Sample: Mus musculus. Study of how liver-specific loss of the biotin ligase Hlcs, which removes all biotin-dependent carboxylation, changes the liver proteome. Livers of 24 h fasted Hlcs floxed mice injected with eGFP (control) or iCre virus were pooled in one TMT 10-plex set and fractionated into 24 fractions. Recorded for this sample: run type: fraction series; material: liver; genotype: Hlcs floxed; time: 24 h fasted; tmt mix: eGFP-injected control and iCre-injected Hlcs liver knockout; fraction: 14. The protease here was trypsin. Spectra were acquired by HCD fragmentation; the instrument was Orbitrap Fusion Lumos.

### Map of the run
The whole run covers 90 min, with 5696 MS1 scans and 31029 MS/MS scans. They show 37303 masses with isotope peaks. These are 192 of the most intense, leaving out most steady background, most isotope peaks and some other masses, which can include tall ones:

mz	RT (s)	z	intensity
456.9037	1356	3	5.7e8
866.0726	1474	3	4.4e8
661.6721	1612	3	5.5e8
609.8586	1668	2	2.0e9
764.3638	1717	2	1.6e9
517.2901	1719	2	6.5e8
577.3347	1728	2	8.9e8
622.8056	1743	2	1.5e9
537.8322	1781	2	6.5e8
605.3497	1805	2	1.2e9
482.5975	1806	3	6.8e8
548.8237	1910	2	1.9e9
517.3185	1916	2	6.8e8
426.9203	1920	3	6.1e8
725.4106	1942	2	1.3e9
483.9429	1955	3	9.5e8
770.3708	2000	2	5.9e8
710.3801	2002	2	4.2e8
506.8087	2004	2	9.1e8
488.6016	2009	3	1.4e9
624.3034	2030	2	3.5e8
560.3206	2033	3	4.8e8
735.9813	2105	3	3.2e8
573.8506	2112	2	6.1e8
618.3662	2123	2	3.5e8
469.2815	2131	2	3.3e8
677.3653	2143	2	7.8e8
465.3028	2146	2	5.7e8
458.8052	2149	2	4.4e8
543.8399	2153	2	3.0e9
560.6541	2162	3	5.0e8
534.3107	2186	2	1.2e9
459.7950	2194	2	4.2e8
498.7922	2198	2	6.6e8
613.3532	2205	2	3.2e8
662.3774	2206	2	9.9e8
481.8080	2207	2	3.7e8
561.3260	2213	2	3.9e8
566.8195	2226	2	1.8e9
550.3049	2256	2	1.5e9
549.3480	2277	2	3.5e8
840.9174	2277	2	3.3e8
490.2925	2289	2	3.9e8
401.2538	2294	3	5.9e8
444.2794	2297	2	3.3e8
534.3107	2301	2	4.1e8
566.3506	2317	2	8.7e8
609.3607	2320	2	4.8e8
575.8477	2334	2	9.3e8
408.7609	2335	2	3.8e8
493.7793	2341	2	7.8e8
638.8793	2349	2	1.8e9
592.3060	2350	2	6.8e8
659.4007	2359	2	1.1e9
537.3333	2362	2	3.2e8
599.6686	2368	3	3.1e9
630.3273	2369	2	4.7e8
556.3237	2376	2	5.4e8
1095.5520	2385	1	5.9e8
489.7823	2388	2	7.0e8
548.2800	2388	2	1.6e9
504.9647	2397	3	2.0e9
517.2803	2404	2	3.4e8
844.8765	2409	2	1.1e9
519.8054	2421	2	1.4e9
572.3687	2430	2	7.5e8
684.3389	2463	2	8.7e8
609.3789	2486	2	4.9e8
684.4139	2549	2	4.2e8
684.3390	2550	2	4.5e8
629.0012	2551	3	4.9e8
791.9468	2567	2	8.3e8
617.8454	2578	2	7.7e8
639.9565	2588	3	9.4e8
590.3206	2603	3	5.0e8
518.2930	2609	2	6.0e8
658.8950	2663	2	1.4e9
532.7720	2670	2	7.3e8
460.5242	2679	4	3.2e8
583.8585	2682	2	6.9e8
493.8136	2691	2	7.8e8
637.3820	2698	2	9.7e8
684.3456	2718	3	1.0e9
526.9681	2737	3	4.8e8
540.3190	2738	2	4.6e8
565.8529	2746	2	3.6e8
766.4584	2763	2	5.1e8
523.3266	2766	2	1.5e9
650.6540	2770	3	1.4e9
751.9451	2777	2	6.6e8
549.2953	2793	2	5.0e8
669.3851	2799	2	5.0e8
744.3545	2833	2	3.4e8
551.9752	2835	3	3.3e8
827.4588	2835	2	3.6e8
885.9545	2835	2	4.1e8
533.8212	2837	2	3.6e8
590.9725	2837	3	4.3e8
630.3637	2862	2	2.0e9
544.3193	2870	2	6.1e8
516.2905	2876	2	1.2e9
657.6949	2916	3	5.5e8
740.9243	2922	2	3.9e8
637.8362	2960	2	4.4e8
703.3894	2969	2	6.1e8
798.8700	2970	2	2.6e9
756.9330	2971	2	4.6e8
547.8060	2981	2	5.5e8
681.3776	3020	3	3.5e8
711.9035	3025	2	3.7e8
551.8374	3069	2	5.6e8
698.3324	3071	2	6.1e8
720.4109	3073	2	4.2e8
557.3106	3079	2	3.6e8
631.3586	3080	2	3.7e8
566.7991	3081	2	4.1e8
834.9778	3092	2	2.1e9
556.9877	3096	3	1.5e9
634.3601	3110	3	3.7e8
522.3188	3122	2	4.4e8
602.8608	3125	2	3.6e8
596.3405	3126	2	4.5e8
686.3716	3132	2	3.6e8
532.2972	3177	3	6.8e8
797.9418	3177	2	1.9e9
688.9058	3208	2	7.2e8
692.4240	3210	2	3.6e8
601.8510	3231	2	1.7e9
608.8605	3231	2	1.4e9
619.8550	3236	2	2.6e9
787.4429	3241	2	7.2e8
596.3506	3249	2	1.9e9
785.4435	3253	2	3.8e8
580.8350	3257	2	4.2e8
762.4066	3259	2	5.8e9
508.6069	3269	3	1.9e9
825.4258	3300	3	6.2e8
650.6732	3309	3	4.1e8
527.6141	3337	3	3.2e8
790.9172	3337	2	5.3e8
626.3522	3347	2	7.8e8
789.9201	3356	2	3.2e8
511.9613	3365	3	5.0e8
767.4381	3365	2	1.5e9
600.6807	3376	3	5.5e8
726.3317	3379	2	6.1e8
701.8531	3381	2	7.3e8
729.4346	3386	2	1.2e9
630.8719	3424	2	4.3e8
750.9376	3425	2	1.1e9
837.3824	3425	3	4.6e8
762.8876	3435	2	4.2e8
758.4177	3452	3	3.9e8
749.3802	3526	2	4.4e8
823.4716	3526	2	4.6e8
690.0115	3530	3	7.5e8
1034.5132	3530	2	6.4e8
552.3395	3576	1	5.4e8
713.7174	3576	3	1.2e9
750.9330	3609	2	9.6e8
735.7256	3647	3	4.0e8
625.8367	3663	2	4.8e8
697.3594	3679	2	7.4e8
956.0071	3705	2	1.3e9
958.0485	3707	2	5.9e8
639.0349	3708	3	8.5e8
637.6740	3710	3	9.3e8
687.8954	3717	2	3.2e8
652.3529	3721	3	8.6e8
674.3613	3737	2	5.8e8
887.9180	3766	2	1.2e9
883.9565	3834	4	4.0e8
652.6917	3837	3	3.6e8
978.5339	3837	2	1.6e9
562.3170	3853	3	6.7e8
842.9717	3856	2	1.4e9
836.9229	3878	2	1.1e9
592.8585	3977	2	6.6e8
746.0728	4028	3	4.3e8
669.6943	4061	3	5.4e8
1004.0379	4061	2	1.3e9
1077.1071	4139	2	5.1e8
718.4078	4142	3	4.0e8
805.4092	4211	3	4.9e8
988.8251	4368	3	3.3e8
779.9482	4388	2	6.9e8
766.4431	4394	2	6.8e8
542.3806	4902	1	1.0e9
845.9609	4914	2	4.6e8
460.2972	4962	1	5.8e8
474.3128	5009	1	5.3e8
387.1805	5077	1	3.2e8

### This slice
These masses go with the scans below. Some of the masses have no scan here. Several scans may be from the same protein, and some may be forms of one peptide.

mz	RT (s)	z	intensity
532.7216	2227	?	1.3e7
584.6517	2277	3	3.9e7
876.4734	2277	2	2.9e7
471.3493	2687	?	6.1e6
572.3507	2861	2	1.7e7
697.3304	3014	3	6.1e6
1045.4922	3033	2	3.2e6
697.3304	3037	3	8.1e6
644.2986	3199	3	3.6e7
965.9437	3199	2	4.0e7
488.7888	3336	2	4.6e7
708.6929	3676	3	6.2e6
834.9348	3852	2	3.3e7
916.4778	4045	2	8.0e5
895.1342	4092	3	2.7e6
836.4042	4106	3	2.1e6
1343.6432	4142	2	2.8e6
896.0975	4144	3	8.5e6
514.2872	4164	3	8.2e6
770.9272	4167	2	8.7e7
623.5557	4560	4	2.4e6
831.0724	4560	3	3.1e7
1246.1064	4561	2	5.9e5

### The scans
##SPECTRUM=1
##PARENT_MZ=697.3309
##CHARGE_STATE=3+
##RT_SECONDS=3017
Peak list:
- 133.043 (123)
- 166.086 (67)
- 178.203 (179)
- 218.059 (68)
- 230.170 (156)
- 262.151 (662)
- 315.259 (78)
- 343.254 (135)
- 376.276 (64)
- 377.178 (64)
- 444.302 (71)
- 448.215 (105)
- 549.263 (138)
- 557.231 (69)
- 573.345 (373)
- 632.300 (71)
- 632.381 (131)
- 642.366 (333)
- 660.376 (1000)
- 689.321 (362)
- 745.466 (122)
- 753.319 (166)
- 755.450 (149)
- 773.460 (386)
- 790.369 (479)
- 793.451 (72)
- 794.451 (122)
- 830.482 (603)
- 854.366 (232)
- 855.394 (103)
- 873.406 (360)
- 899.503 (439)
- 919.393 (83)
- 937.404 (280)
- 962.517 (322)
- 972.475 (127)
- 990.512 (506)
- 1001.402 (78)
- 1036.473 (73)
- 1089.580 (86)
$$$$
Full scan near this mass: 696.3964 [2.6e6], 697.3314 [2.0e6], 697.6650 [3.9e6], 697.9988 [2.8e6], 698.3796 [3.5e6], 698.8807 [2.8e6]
Candidates, best first:
* [TMT6plex]-ITESIGC[Carbamidomethyl]VM[Oxidation]TGM[Oxidation]TADSR (confidence 0.99)
Source protein: Proteasome subunit alpha type-6 (Psma6, Q9QUM9)
Fragment ions:
133.043	imm C(cam)
218.059	internal-GC[Carbamidomethyl]
230.170	intact tag
262.151	y2
315.259	a1
343.254	b1
377.178	y3
444.302	b2
448.215	y4
549.263	y5
573.345	b3
632.300	y6-CH4SO
632.381	a4
642.366	b4-H2O
660.376	b4
689.321	y7-CH4SO
745.466	a5
753.319	y7
755.450	b5-H2O
773.460	b5
790.369	y8-CH4SO
830.482	b6
854.366	y8
937.404	y9-CH4SO
962.517	a7
990.512	b7
1001.402	y9
1036.473	y10-CH4SO
1089.580	b8

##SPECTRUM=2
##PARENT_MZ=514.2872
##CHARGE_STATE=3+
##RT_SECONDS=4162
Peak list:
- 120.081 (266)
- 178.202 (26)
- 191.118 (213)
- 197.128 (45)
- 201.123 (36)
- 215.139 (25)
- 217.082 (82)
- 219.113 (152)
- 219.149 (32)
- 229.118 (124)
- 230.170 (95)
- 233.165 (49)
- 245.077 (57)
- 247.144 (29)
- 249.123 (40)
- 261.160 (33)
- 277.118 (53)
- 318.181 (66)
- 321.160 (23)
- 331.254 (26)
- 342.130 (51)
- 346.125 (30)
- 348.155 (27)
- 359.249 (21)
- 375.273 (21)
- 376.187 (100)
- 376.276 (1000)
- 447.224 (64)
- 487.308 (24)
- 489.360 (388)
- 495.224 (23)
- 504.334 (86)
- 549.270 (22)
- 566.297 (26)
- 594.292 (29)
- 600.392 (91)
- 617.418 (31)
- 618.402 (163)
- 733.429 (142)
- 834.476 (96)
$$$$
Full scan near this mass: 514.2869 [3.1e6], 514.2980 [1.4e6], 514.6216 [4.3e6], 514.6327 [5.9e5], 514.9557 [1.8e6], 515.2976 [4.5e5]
Candidates, best first:
* AFVEFLTDEIK[TMT6plex] (confidence 0.99)
Source protein: Complement component 1 Q subcomponent-binding protein, mitochondrial (C1qbp, O35658)
Fragment ions:
120.081	imm F
191.118	a2
197.128	internal-LT-H2O
201.123	internal-VE-CO
215.139	internal-LT
217.082	internal-TD
219.113	b2
219.149	internal-FV-CO
229.118	internal-VE
230.170	intact tag
233.165	internal-FL-CO
245.077	internal-DE
247.144	internal-FV
249.123	internal-EF-CO
261.160	internal-FL
277.118	internal-EF
318.181	b3
346.125	internal-TDE
359.249	y1-NH3
376.187	internal-FVE
376.276	y1
447.224	b4
489.360	y2
566.297	a5
594.292	b5
600.392	y3-H2O
618.402	y3
733.429	y4
834.476	y5

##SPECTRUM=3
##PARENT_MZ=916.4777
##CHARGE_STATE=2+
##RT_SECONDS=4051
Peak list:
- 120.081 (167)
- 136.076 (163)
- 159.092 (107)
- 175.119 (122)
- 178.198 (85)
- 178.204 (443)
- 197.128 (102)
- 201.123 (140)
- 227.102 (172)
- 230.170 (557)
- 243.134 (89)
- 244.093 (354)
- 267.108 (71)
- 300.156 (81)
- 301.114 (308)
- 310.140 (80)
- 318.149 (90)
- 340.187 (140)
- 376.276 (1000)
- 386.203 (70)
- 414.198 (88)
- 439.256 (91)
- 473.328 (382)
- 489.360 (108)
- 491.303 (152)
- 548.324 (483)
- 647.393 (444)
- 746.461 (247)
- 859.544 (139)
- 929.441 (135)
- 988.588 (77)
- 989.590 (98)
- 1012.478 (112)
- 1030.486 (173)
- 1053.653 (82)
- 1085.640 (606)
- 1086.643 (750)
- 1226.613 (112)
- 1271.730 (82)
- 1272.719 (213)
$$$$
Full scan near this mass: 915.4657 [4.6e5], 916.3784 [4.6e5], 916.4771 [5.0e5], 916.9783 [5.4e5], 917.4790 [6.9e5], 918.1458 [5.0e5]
Candidates, best first:
* NEGLM[Oxidation]WPELVVGDK[TMT6plex] (confidence 0.99)
Source protein: NudC domain-containing protein 1 (Nudcd1, Q6PIP5)
Fragment ions:
159.092	imm W
227.102	internal-PE
230.170	intact tag
243.134	internal-EL
244.093	b2
300.156	internal-EGL
301.114	b3
318.149	internal-GLM[Oxidation]
340.187	internal-PEL
376.276	y1
386.203	a4
414.198	b4
439.256	internal-PELV
491.303	y2
548.324	y3
647.393	y4
746.461	y5
859.544	y6
988.588	y7
1085.640	y8
1086.643	y8 isotope
1271.730	y9

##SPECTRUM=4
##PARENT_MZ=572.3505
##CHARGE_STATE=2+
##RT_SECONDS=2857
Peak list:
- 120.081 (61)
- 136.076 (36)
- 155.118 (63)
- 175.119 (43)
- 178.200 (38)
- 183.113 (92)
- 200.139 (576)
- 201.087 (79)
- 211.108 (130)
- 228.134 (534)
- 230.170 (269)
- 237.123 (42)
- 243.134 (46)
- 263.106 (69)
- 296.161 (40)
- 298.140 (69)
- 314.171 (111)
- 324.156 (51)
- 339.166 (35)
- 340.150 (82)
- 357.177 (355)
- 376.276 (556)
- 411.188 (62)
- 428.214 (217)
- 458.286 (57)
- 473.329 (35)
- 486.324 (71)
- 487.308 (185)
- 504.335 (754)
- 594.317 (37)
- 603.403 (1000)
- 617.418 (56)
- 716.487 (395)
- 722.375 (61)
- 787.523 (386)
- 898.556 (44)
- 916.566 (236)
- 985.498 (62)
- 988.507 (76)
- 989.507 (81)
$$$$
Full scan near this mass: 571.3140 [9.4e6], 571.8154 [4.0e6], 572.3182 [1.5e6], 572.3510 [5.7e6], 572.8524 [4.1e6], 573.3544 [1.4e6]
Candidates, best first:
* NLEAIVQK[TMT6plex] (confidence 0.99)
Source protein: NADP-dependent malic enzyme (Me1, P06801)
Fragment ions:
200.139	a2
201.087	internal-EA
211.108	b2-NH3
228.134	b2
230.170	intact tag
243.134	internal-LE
296.161	internal-LEA-H2O
314.171	internal-LEA
339.166	b3-H2O
340.150	b3-NH3
357.177	b3
376.276	y1
411.188	b4-NH3
428.214	b4
486.324	y2-H2O
487.308	y2-NH3
504.335	y2
603.403	y3
716.487	y4
787.523	y5
898.556	y6-H2O
916.566	y6

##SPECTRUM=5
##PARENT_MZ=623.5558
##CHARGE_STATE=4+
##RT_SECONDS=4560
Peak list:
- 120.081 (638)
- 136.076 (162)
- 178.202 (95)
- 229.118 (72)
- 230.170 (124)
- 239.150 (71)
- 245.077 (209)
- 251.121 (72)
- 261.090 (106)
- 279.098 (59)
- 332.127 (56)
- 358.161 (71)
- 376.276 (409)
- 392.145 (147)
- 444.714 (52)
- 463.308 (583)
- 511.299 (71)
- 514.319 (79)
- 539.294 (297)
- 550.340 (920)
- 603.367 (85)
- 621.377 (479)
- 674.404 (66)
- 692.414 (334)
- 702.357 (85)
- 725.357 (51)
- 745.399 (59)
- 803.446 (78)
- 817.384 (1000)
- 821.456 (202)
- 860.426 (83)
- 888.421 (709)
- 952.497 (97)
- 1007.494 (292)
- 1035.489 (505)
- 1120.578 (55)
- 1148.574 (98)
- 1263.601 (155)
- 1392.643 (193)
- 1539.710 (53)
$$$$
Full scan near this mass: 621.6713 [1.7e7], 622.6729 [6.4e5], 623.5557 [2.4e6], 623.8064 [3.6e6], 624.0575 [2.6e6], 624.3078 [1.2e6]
Candidates, best first:
* VRGPEYDAFLDEFMEAASSK[TMT6plex] (confidence 0.99)
Source protein: NADP-dependent malic enzyme (Me1, P06801)
Fragment ions:
120.081	b2-NH3^2
136.076	imm Y
229.118	internal-LD
230.170	intact tag
239.150	b2-NH3
245.077	internal-DE
261.090	internal-ME
279.098	internal-YD
332.127	internal-MEA
358.161	internal-LDE
376.276	y1
392.145	internal-DEF
444.714	b8^2
463.308	y2
511.299	a5
539.294	b5
550.340	y3
603.367	y4-H2O
621.377	y4
674.404	y5-H2O
692.414	y5
702.357	b6
803.446	y6-H2O
817.384	b7
821.456	y6
860.426	a8
888.421	b8
952.497	y7
1007.494	a9
1035.489	b9
1120.578	a10
1148.574	b10
1263.601	b11
1392.643	b12
1539.710	b13

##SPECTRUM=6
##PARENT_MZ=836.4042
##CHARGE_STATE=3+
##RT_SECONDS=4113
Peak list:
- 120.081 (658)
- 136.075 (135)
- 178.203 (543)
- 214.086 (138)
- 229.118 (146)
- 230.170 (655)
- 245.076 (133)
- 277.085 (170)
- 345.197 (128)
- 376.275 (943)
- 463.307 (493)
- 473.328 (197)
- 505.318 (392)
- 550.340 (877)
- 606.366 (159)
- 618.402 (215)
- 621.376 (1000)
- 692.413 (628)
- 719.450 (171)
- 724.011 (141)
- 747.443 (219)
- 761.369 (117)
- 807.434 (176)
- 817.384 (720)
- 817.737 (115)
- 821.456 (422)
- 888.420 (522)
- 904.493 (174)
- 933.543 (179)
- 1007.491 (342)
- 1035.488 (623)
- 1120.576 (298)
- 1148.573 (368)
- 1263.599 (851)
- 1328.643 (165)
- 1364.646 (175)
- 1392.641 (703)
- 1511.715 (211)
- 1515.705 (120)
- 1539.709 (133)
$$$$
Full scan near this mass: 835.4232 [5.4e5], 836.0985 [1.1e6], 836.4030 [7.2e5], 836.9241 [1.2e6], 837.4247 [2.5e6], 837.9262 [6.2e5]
Against scan 5, the neutral mass is about 16.00 Da heavier. Recurring here: that scan's b12, b13, y1, y2, y3, y4, y5 and y6.
Candidates, best first:
* VRGPEYDAFLDEFM[Oxidation]EAASSK[TMT6plex] (confidence 0.99)
Source protein: NADP-dependent malic enzyme (Me1, P06801)
Fragment ions:
120.081	b2-NH3^2
136.075	imm Y
229.118	internal-LD
230.170	intact tag
245.076	internal-DE
277.085	internal-M[Oxidation]E
376.275	y1
463.307	y2
550.340	y3
621.376	y4
692.413	y5
817.384	b7
821.456	y6
888.420	b8
904.493	y7-CH4SO
1007.491	a9
1035.488	b9
1120.576	a10
1148.573	b10
1263.599	b11
1364.646	a12
1392.641	b12
1511.715	a13
1539.709	b13

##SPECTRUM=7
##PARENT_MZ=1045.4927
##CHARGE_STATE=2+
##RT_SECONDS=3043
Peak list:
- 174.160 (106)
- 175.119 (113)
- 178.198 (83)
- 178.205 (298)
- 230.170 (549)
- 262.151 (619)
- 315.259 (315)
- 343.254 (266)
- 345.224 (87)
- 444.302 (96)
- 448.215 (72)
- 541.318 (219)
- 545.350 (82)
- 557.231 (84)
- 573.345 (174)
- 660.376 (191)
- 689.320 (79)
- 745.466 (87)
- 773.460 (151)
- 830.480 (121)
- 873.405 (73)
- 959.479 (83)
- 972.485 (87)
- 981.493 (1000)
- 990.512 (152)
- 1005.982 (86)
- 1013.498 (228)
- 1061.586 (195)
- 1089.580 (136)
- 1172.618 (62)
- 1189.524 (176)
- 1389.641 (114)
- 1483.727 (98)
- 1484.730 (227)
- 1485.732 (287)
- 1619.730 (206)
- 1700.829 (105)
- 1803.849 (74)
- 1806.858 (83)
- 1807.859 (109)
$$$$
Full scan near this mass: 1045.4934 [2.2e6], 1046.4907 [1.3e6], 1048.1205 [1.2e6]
The same neutral mass as scan 1, at another charge and at about the same time. Recurring here: that scan's b3, b4, b5, b6, b7, b8, y2 and y4.
Candidates, best first:
* [TMT6plex]-ITESIGC[Carbamidomethyl]VM[Oxidation]TGM[Oxidation]TADSR (confidence 0.99)
Source protein: Proteasome subunit alpha type-6 (Psma6, Q9QUM9)
Fragment ions:
175.119	y1
230.170	intact tag
262.151	y2
315.259	a1
343.254	b1
444.302	b2
448.215	y4
545.350	a3
573.345	b3
660.376	b4
689.320	y7-CH4SO
745.466	a5
773.460	b5
830.480	b6
990.512	b7
1013.498	precursor-CH4SO^2
1061.586	a8
1089.580	b8
1172.618	b9-CH4SO

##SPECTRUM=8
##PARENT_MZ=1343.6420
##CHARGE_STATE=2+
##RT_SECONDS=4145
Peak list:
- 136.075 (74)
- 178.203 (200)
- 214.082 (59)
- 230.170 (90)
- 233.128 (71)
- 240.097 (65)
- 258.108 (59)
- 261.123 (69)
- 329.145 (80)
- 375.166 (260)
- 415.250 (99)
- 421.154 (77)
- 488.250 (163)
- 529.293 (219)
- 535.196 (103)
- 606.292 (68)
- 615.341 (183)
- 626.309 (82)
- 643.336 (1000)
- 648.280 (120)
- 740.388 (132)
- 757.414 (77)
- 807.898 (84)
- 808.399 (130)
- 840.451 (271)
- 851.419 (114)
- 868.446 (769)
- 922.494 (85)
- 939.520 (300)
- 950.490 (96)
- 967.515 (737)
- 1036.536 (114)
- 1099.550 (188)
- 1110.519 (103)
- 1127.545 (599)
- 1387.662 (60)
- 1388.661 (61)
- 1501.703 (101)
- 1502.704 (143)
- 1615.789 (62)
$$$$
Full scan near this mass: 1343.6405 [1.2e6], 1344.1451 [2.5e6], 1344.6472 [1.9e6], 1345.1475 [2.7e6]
Candidates, best first:
* [TMT6plex]-GQNNPQVC[Carbamidomethyl]PYNLYAEQLSGSAF (confidence 0.90)
Source protein: Homogentisate 1,2-dioxygenase (Hgd, O09173)
Fragment ions:
136.075	imm Y
230.170	intact tag
233.128	internal-PY-CO
240.097	internal-EQ-H2O
258.108	internal-EQ
261.123	internal-PY
329.145	internal-AEQ
375.166	internal-PYN
415.250	b2
421.154	internal-C[Carbamidomethyl]PY
488.250	internal-PYNL
529.293	b3
535.196	internal-C[Carbamidomethyl]PYN
615.341	a4
626.309	b4-NH3
643.336	b4
740.388	b5
840.451	a6
851.419	b6-NH3
868.446	b6
939.520	a7
950.490	b7-NH3
967.515	b7
1099.550	a8
1110.519	b8-NH3
1127.545	b8
1387.662	b10
1388.661	b10 isotope
1501.703	b11
1502.704	b11 isotope

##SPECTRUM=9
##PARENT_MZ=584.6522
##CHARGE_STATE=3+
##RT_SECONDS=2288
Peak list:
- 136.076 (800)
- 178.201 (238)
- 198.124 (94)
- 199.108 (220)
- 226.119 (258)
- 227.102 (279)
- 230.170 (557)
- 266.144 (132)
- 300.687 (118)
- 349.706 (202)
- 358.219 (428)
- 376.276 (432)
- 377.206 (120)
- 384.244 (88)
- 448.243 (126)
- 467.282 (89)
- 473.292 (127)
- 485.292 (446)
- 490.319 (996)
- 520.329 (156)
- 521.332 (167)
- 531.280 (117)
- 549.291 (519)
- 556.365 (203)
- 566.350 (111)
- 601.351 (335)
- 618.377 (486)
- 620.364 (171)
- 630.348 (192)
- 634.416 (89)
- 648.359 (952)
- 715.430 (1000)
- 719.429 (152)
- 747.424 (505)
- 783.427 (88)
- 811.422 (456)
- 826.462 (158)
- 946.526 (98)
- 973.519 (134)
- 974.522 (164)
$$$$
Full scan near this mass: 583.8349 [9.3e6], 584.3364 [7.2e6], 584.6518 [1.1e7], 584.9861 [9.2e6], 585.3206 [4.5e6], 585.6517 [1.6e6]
Candidates, best first:
* [TMT6plex]-M[Oxidation]ATVYPEPQNK[TMT6plex] (confidence 0.99)
Source protein: NADP-dependent malic enzyme (Me1, P06801)
Fragment ions:
136.076	imm Y
198.124	internal-PQ-CO
199.108	internal-PE-CO
226.119	internal-PQ
227.102	internal-PE
230.170	intact tag
349.706	y4-NH3^2
358.219	y4^2
376.276	y1
377.206	b1
384.244	b2-CH4SO
448.243	b2
473.292	y2-NH3
485.292	b3-CH4SO
490.319	y2
531.280	b3-H2O
549.291	b3
601.351	y3-NH3
618.377	y3
620.364	a4
630.348	b4-H2O
648.359	b4
715.430	y4
747.424	b5-CH4SO
783.427	a5
811.422	b5
826.462	y5-H2O
973.519	b7-CH4SO
974.522	b7-CH4SO isotope

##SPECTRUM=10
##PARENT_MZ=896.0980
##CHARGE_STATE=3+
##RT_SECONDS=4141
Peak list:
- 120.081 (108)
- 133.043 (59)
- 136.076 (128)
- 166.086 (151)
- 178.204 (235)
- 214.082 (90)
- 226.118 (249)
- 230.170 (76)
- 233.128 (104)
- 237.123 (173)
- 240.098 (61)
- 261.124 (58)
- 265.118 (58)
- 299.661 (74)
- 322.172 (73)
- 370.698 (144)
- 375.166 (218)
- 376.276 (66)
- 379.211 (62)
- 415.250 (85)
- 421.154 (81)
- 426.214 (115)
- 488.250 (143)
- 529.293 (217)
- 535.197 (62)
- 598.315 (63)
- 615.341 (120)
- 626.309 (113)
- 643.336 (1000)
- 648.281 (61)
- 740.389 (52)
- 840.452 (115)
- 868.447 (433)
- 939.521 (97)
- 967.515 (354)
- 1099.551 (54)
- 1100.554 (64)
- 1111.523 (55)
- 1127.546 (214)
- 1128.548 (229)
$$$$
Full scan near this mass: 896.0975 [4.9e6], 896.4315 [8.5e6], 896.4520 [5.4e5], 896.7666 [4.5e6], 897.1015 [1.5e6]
Same neutral mass as scan 8, at another charge and at about the same time. The peaks in common include that scan's b2, b3, b4, b5, b6, b7 and b8.
Candidates, best first:
* [TMT6plex]-GQNNPQVC[Carbamidomethyl]PYNLYAEQLSGSAF (confidence 0.90)
Source protein: Homogentisate 1,2-dioxygenase (Hgd, O09173)
Fragment ions:
120.081	imm F
133.043	imm C(cam)
136.076	imm Y
166.086	y1
226.118	internal-PQ
230.170	intact tag
233.128	internal-PY-CO
237.123	y2
261.124	internal-PY
375.166	internal-PYN
415.250	b2
421.154	internal-C[Carbamidomethyl]PY
488.250	internal-PYNL
529.293	b3
535.197	internal-C[Carbamidomethyl]PYN
615.341	a4
626.309	b4-NH3
643.336	b4
740.389	b5
840.452	a6
868.447	b6
939.521	a7
967.515	b7
1099.551	a8
1100.554	a8 isotope
1127.546	b8
1128.548	b8 isotope

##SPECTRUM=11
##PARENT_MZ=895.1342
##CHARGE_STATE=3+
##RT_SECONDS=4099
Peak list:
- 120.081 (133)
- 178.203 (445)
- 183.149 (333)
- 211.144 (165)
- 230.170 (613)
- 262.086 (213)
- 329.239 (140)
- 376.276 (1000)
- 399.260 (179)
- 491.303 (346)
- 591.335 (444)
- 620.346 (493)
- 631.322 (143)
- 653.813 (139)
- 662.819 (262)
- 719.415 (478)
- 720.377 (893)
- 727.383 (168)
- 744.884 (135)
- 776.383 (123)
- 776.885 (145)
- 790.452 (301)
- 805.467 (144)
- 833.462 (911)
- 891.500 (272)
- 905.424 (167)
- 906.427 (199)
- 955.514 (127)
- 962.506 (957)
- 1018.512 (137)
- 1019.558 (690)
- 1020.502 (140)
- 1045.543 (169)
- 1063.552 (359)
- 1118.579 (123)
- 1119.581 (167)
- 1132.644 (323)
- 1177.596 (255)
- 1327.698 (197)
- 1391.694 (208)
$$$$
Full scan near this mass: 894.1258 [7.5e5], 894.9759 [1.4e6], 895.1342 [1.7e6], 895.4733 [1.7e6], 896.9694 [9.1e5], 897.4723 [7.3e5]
Candidates, best first:
* [TMT6plex]-VFDEIETNM[Oxidation]NLIGATAVEDK[TMT6plex] (confidence 0.99)
Source protein: Phospholipid-transporting ATPase 11C (Atp11c, Q9QZW0)
Fragment ions:
120.081	imm F
230.170	intact tag
262.086	internal-NM[Oxidation]
329.239	b1
376.276	y1
491.303	y2
591.335	b3
620.346	y3
719.415	y4
720.377	b4
790.452	y5
805.467	a5
833.462	b5
891.500	y6
962.506	b6
1019.558	y8
1045.543	b7-H2O
1063.552	b7
1132.644	y9
1177.596	b8

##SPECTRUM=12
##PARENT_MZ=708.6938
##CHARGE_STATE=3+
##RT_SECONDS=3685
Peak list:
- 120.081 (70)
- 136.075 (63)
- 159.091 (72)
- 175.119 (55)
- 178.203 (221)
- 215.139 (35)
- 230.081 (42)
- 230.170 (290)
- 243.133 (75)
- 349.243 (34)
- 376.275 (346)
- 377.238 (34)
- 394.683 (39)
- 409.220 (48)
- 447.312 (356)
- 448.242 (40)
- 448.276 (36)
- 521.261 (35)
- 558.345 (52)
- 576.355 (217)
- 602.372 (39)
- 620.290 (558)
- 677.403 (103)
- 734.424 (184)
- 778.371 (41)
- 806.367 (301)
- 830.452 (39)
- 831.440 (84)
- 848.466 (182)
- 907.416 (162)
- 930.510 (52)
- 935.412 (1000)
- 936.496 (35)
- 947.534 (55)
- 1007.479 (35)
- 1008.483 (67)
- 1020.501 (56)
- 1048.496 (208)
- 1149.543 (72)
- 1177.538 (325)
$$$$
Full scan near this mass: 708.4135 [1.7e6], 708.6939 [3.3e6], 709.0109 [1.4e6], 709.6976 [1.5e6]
Candidates, best first:
* [TMT6plex]-MSGDWELEVNGTEAK[TMT6plex] (confidence 0.99)
Source protein: Complement component 1 Q subcomponent-binding protein, mitochondrial (C1qbp, O35658)
Fragment ions:
159.091	imm W
215.139	internal-EL-CO
230.170	intact tag
243.133	internal-EL
376.275	y1
447.312	y2
448.242	b2
558.345	y3-H2O
576.355	y3
620.290	b4
677.403	y4
734.424	y5
778.371	a5
806.367	b5
830.452	y6-H2O
831.440	y6-NH3
848.466	y6
907.416	a6
930.510	y7-NH3
935.412	b6
947.534	y7
1020.501	a7
1048.496	b7
1149.543	a8
1177.538	b8

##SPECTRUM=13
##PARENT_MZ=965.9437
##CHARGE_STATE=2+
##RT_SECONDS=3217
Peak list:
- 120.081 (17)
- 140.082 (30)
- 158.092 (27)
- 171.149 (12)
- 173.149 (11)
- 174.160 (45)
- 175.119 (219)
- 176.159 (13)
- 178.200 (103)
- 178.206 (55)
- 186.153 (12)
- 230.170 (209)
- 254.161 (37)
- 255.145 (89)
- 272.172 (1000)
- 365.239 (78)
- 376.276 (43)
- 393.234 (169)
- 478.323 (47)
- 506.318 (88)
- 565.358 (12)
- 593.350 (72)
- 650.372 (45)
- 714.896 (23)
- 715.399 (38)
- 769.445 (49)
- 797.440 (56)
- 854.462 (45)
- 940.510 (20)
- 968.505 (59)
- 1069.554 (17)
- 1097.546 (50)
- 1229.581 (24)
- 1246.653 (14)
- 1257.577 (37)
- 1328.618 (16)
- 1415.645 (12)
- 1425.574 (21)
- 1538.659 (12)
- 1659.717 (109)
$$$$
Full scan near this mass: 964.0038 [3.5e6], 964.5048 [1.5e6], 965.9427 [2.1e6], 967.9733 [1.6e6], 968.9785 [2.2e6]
Candidates, best first:
* [TMT6plex]-YISGFGNEC[Carbamidomethyl]ASEDPR (confidence 0.99)
Source protein: Homogentisate 1,2-dioxygenase (Hgd, O09173)
Fragment ions:
120.081	imm F
158.092	y1-NH3
175.119	y1
230.170	intact tag
254.161	y2-H2O
255.145	y2-NH3
272.172	y2
365.239	a1
393.234	b1
478.323	a2
506.318	b2
565.358	a3
593.350	b3
650.372	b4
769.445	a5
797.440	b5
854.462	b6
940.510	a7
968.505	b7
1069.554	a8
1097.546	b8
1229.581	a9
1257.577	b9
1328.618	b10
1415.645	b11
1425.574	y13
1538.659	y14
1659.717	b13

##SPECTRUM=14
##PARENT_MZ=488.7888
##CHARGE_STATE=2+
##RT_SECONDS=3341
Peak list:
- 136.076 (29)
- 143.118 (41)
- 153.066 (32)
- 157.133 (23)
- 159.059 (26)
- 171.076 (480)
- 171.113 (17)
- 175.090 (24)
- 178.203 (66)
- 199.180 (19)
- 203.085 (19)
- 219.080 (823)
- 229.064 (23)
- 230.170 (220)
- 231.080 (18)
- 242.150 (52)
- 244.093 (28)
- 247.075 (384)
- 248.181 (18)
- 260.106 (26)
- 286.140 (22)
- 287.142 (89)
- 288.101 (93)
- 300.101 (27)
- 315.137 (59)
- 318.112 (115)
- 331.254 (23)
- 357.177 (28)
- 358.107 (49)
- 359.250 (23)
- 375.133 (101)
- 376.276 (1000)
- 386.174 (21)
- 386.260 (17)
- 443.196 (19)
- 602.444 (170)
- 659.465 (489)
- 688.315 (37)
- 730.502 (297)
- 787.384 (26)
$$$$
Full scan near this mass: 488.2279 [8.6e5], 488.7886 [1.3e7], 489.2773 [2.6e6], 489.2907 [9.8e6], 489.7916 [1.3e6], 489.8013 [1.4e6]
Candidates, best first:
* [Acetyl]-MSGGLLK[TMT6plex] (confidence 0.80)
* another sequence or form (confidence 0.20)
Source protein: Nuclear cap-binding protein subunit 2 (Ncbp2, Q9CQ49), if the peptide is right
Fragment ions:
230.170	intact tag
300.101	b3-H2O
318.112	b3
359.250	y1-NH3
375.133	b4
376.276	y1
602.444	y3
659.465	y4

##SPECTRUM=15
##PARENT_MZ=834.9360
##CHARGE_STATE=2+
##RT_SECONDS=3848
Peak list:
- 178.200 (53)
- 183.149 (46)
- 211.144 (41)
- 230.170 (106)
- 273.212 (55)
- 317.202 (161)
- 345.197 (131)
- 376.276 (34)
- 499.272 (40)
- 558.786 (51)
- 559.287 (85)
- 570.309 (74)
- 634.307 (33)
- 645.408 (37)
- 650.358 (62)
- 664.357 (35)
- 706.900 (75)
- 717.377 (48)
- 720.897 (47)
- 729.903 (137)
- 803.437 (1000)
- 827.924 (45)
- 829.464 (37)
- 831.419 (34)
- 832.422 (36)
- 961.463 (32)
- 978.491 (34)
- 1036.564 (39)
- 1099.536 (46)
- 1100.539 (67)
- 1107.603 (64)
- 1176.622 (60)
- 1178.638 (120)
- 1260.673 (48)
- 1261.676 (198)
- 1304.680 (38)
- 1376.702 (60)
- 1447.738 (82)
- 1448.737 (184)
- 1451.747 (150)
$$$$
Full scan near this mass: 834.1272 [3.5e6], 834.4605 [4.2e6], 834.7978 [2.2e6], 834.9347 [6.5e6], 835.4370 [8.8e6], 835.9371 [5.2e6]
Candidates, best first:
* [TMT6plex]-DM[Oxidation]AAFNERPIIF (confidence 0.55)
* another sequence or form (confidence 0.45)
Source protein: NADP-dependent malic enzyme (Me1, P06801), if the peptide is right
Fragment ions:
230.170	intact tag
317.202	a1
345.197	b1
499.272	b3-CH4SO
570.309	b4-CH4SO
634.307	b4
645.408	y5
717.377	b5-CH4SO
831.419	b6-CH4SO
832.422	b6-CH4SO isotope
1260.673	y11-CH4SO

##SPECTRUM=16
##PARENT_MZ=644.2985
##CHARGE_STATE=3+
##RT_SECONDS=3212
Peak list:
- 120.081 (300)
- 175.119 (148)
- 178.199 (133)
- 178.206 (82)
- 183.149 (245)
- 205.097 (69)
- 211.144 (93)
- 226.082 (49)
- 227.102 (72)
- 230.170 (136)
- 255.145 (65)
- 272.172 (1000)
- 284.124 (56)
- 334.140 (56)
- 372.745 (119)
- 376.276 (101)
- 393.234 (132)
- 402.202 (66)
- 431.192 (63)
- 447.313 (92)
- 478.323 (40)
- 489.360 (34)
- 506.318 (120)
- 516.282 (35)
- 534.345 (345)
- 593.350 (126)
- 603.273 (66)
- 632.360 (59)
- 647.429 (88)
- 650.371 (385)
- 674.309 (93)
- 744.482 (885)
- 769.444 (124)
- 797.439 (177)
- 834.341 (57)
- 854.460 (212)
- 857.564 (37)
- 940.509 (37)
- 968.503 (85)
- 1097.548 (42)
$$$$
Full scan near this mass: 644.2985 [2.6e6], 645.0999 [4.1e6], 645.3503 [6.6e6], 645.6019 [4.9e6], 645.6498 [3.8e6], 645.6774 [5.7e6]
The same neutral mass as scan 13, at another charge and at about the same time. Shared peaks include that scan's b3, b4, b5, b6, b7, b8, y1 and y2.
Candidates, best first:
* [TMT6plex]-YISGFGNEC[Carbamidomethyl]ASEDPR (confidence 0.99)
Source protein: Homogentisate 1,2-dioxygenase (Hgd, O09173)
Fragment ions:
120.081	imm F
175.119	y1
205.097	internal-GF
230.170	intact tag
255.145	y2-NH3
272.172	y2
393.234	b1
478.323	a2
506.318	b2
593.350	b3
603.273	y5
632.360	b4-H2O
650.371	b4
674.309	y6
769.444	a5
797.439	b5
834.341	y7
854.460	b6
940.509	a7
968.503	b7
1097.548	b8

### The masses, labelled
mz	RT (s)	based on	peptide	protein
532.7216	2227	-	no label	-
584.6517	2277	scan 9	[TMT6plex]-M[Oxidation]ATVYPEPQNK[TMT6plex]	Me1
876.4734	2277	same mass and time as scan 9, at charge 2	[TMT6plex]-M[Oxidation]ATVYPEPQNK[TMT6plex]	Me1
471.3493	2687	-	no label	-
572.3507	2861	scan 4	NLEAIVQK[TMT6plex]	Me1
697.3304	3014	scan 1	[TMT6plex]-ITESIGC[Carbamidomethyl]VM[Oxidation]TGM[Oxidation]TADSR	Psma6
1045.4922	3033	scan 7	[TMT6plex]-ITESIGC[Carbamidomethyl]VM[Oxidation]TGM[Oxidation]TADSR	Psma6
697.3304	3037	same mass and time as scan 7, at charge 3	[TMT6plex]-ITESIGC[Carbamidomethyl]VM[Oxidation]TGM[Oxidation]TADSR	Psma6
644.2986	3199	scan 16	[TMT6plex]-YISGFGNEC[Carbamidomethyl]ASEDPR	Hgd
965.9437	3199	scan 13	[TMT6plex]-YISGFGNEC[Carbamidomethyl]ASEDPR	Hgd
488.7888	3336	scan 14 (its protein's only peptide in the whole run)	[Acetyl]-MSGGLLK[TMT6plex] (uncertain)	Ncbp2, if the peptide is right (rests on one peptide)
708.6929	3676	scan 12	[TMT6plex]-MSGDWELEVNGTEAK[TMT6plex]	C1qbp
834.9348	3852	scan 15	[TMT6plex]-DM[Oxidation]AAFNERPIIF (uncertain)	Me1, if the peptide is right
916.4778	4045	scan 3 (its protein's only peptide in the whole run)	NEGLM[Oxidation]WPELVVGDK[TMT6plex]	Nudcd1 (rests on one peptide)
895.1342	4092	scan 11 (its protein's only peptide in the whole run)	[TMT6plex]-VFDEIETNM[Oxidation]NLIGATAVEDK[TMT6plex]	Atp11c (rests on one peptide)
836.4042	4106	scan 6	VRGPEYDAFLDEFM[Oxidation]EAASSK[TMT6plex]	Me1
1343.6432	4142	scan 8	[TMT6plex]-GQNNPQVC[Carbamidomethyl]PYNLYAEQLSGSAF	Hgd
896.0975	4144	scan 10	[TMT6plex]-GQNNPQVC[Carbamidomethyl]PYNLYAEQLSGSAF	Hgd
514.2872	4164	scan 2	AFVEFLTDEIK[TMT6plex]	C1qbp
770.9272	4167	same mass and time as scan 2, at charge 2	AFVEFLTDEIK[TMT6plex]	C1qbp
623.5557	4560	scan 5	VRGPEYDAFLDEFMEAASSK[TMT6plex]	Me1
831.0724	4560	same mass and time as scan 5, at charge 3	VRGPEYDAFLDEFMEAASSK[TMT6plex]	Me1
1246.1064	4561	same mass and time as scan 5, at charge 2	VRGPEYDAFLDEFMEAASSK[TMT6plex]	Me1

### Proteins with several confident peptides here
- Scans 2 and 12: 2 peptides of Complement component 1 Q subcomponent-binding protein, mitochondrial (C1qbp, O35658). These scans cover residues 78-88 and 102-116 of its 278 residues.
- Scans 4, 5, 6 and 9: 3 peptides of NADP-dependent malic enzyme (Me1, P06801). These scans cover residues 216-235, 363-370 and 526-536 of its 572 residues. Scan 15 may belong here too.
- Scans 8, 10, 13 and 16: 2 peptides of Homogentisate 1,2-dioxygenase (Hgd, O09173). These scans cover residues 6-20 and 28-49 of its 445 residues.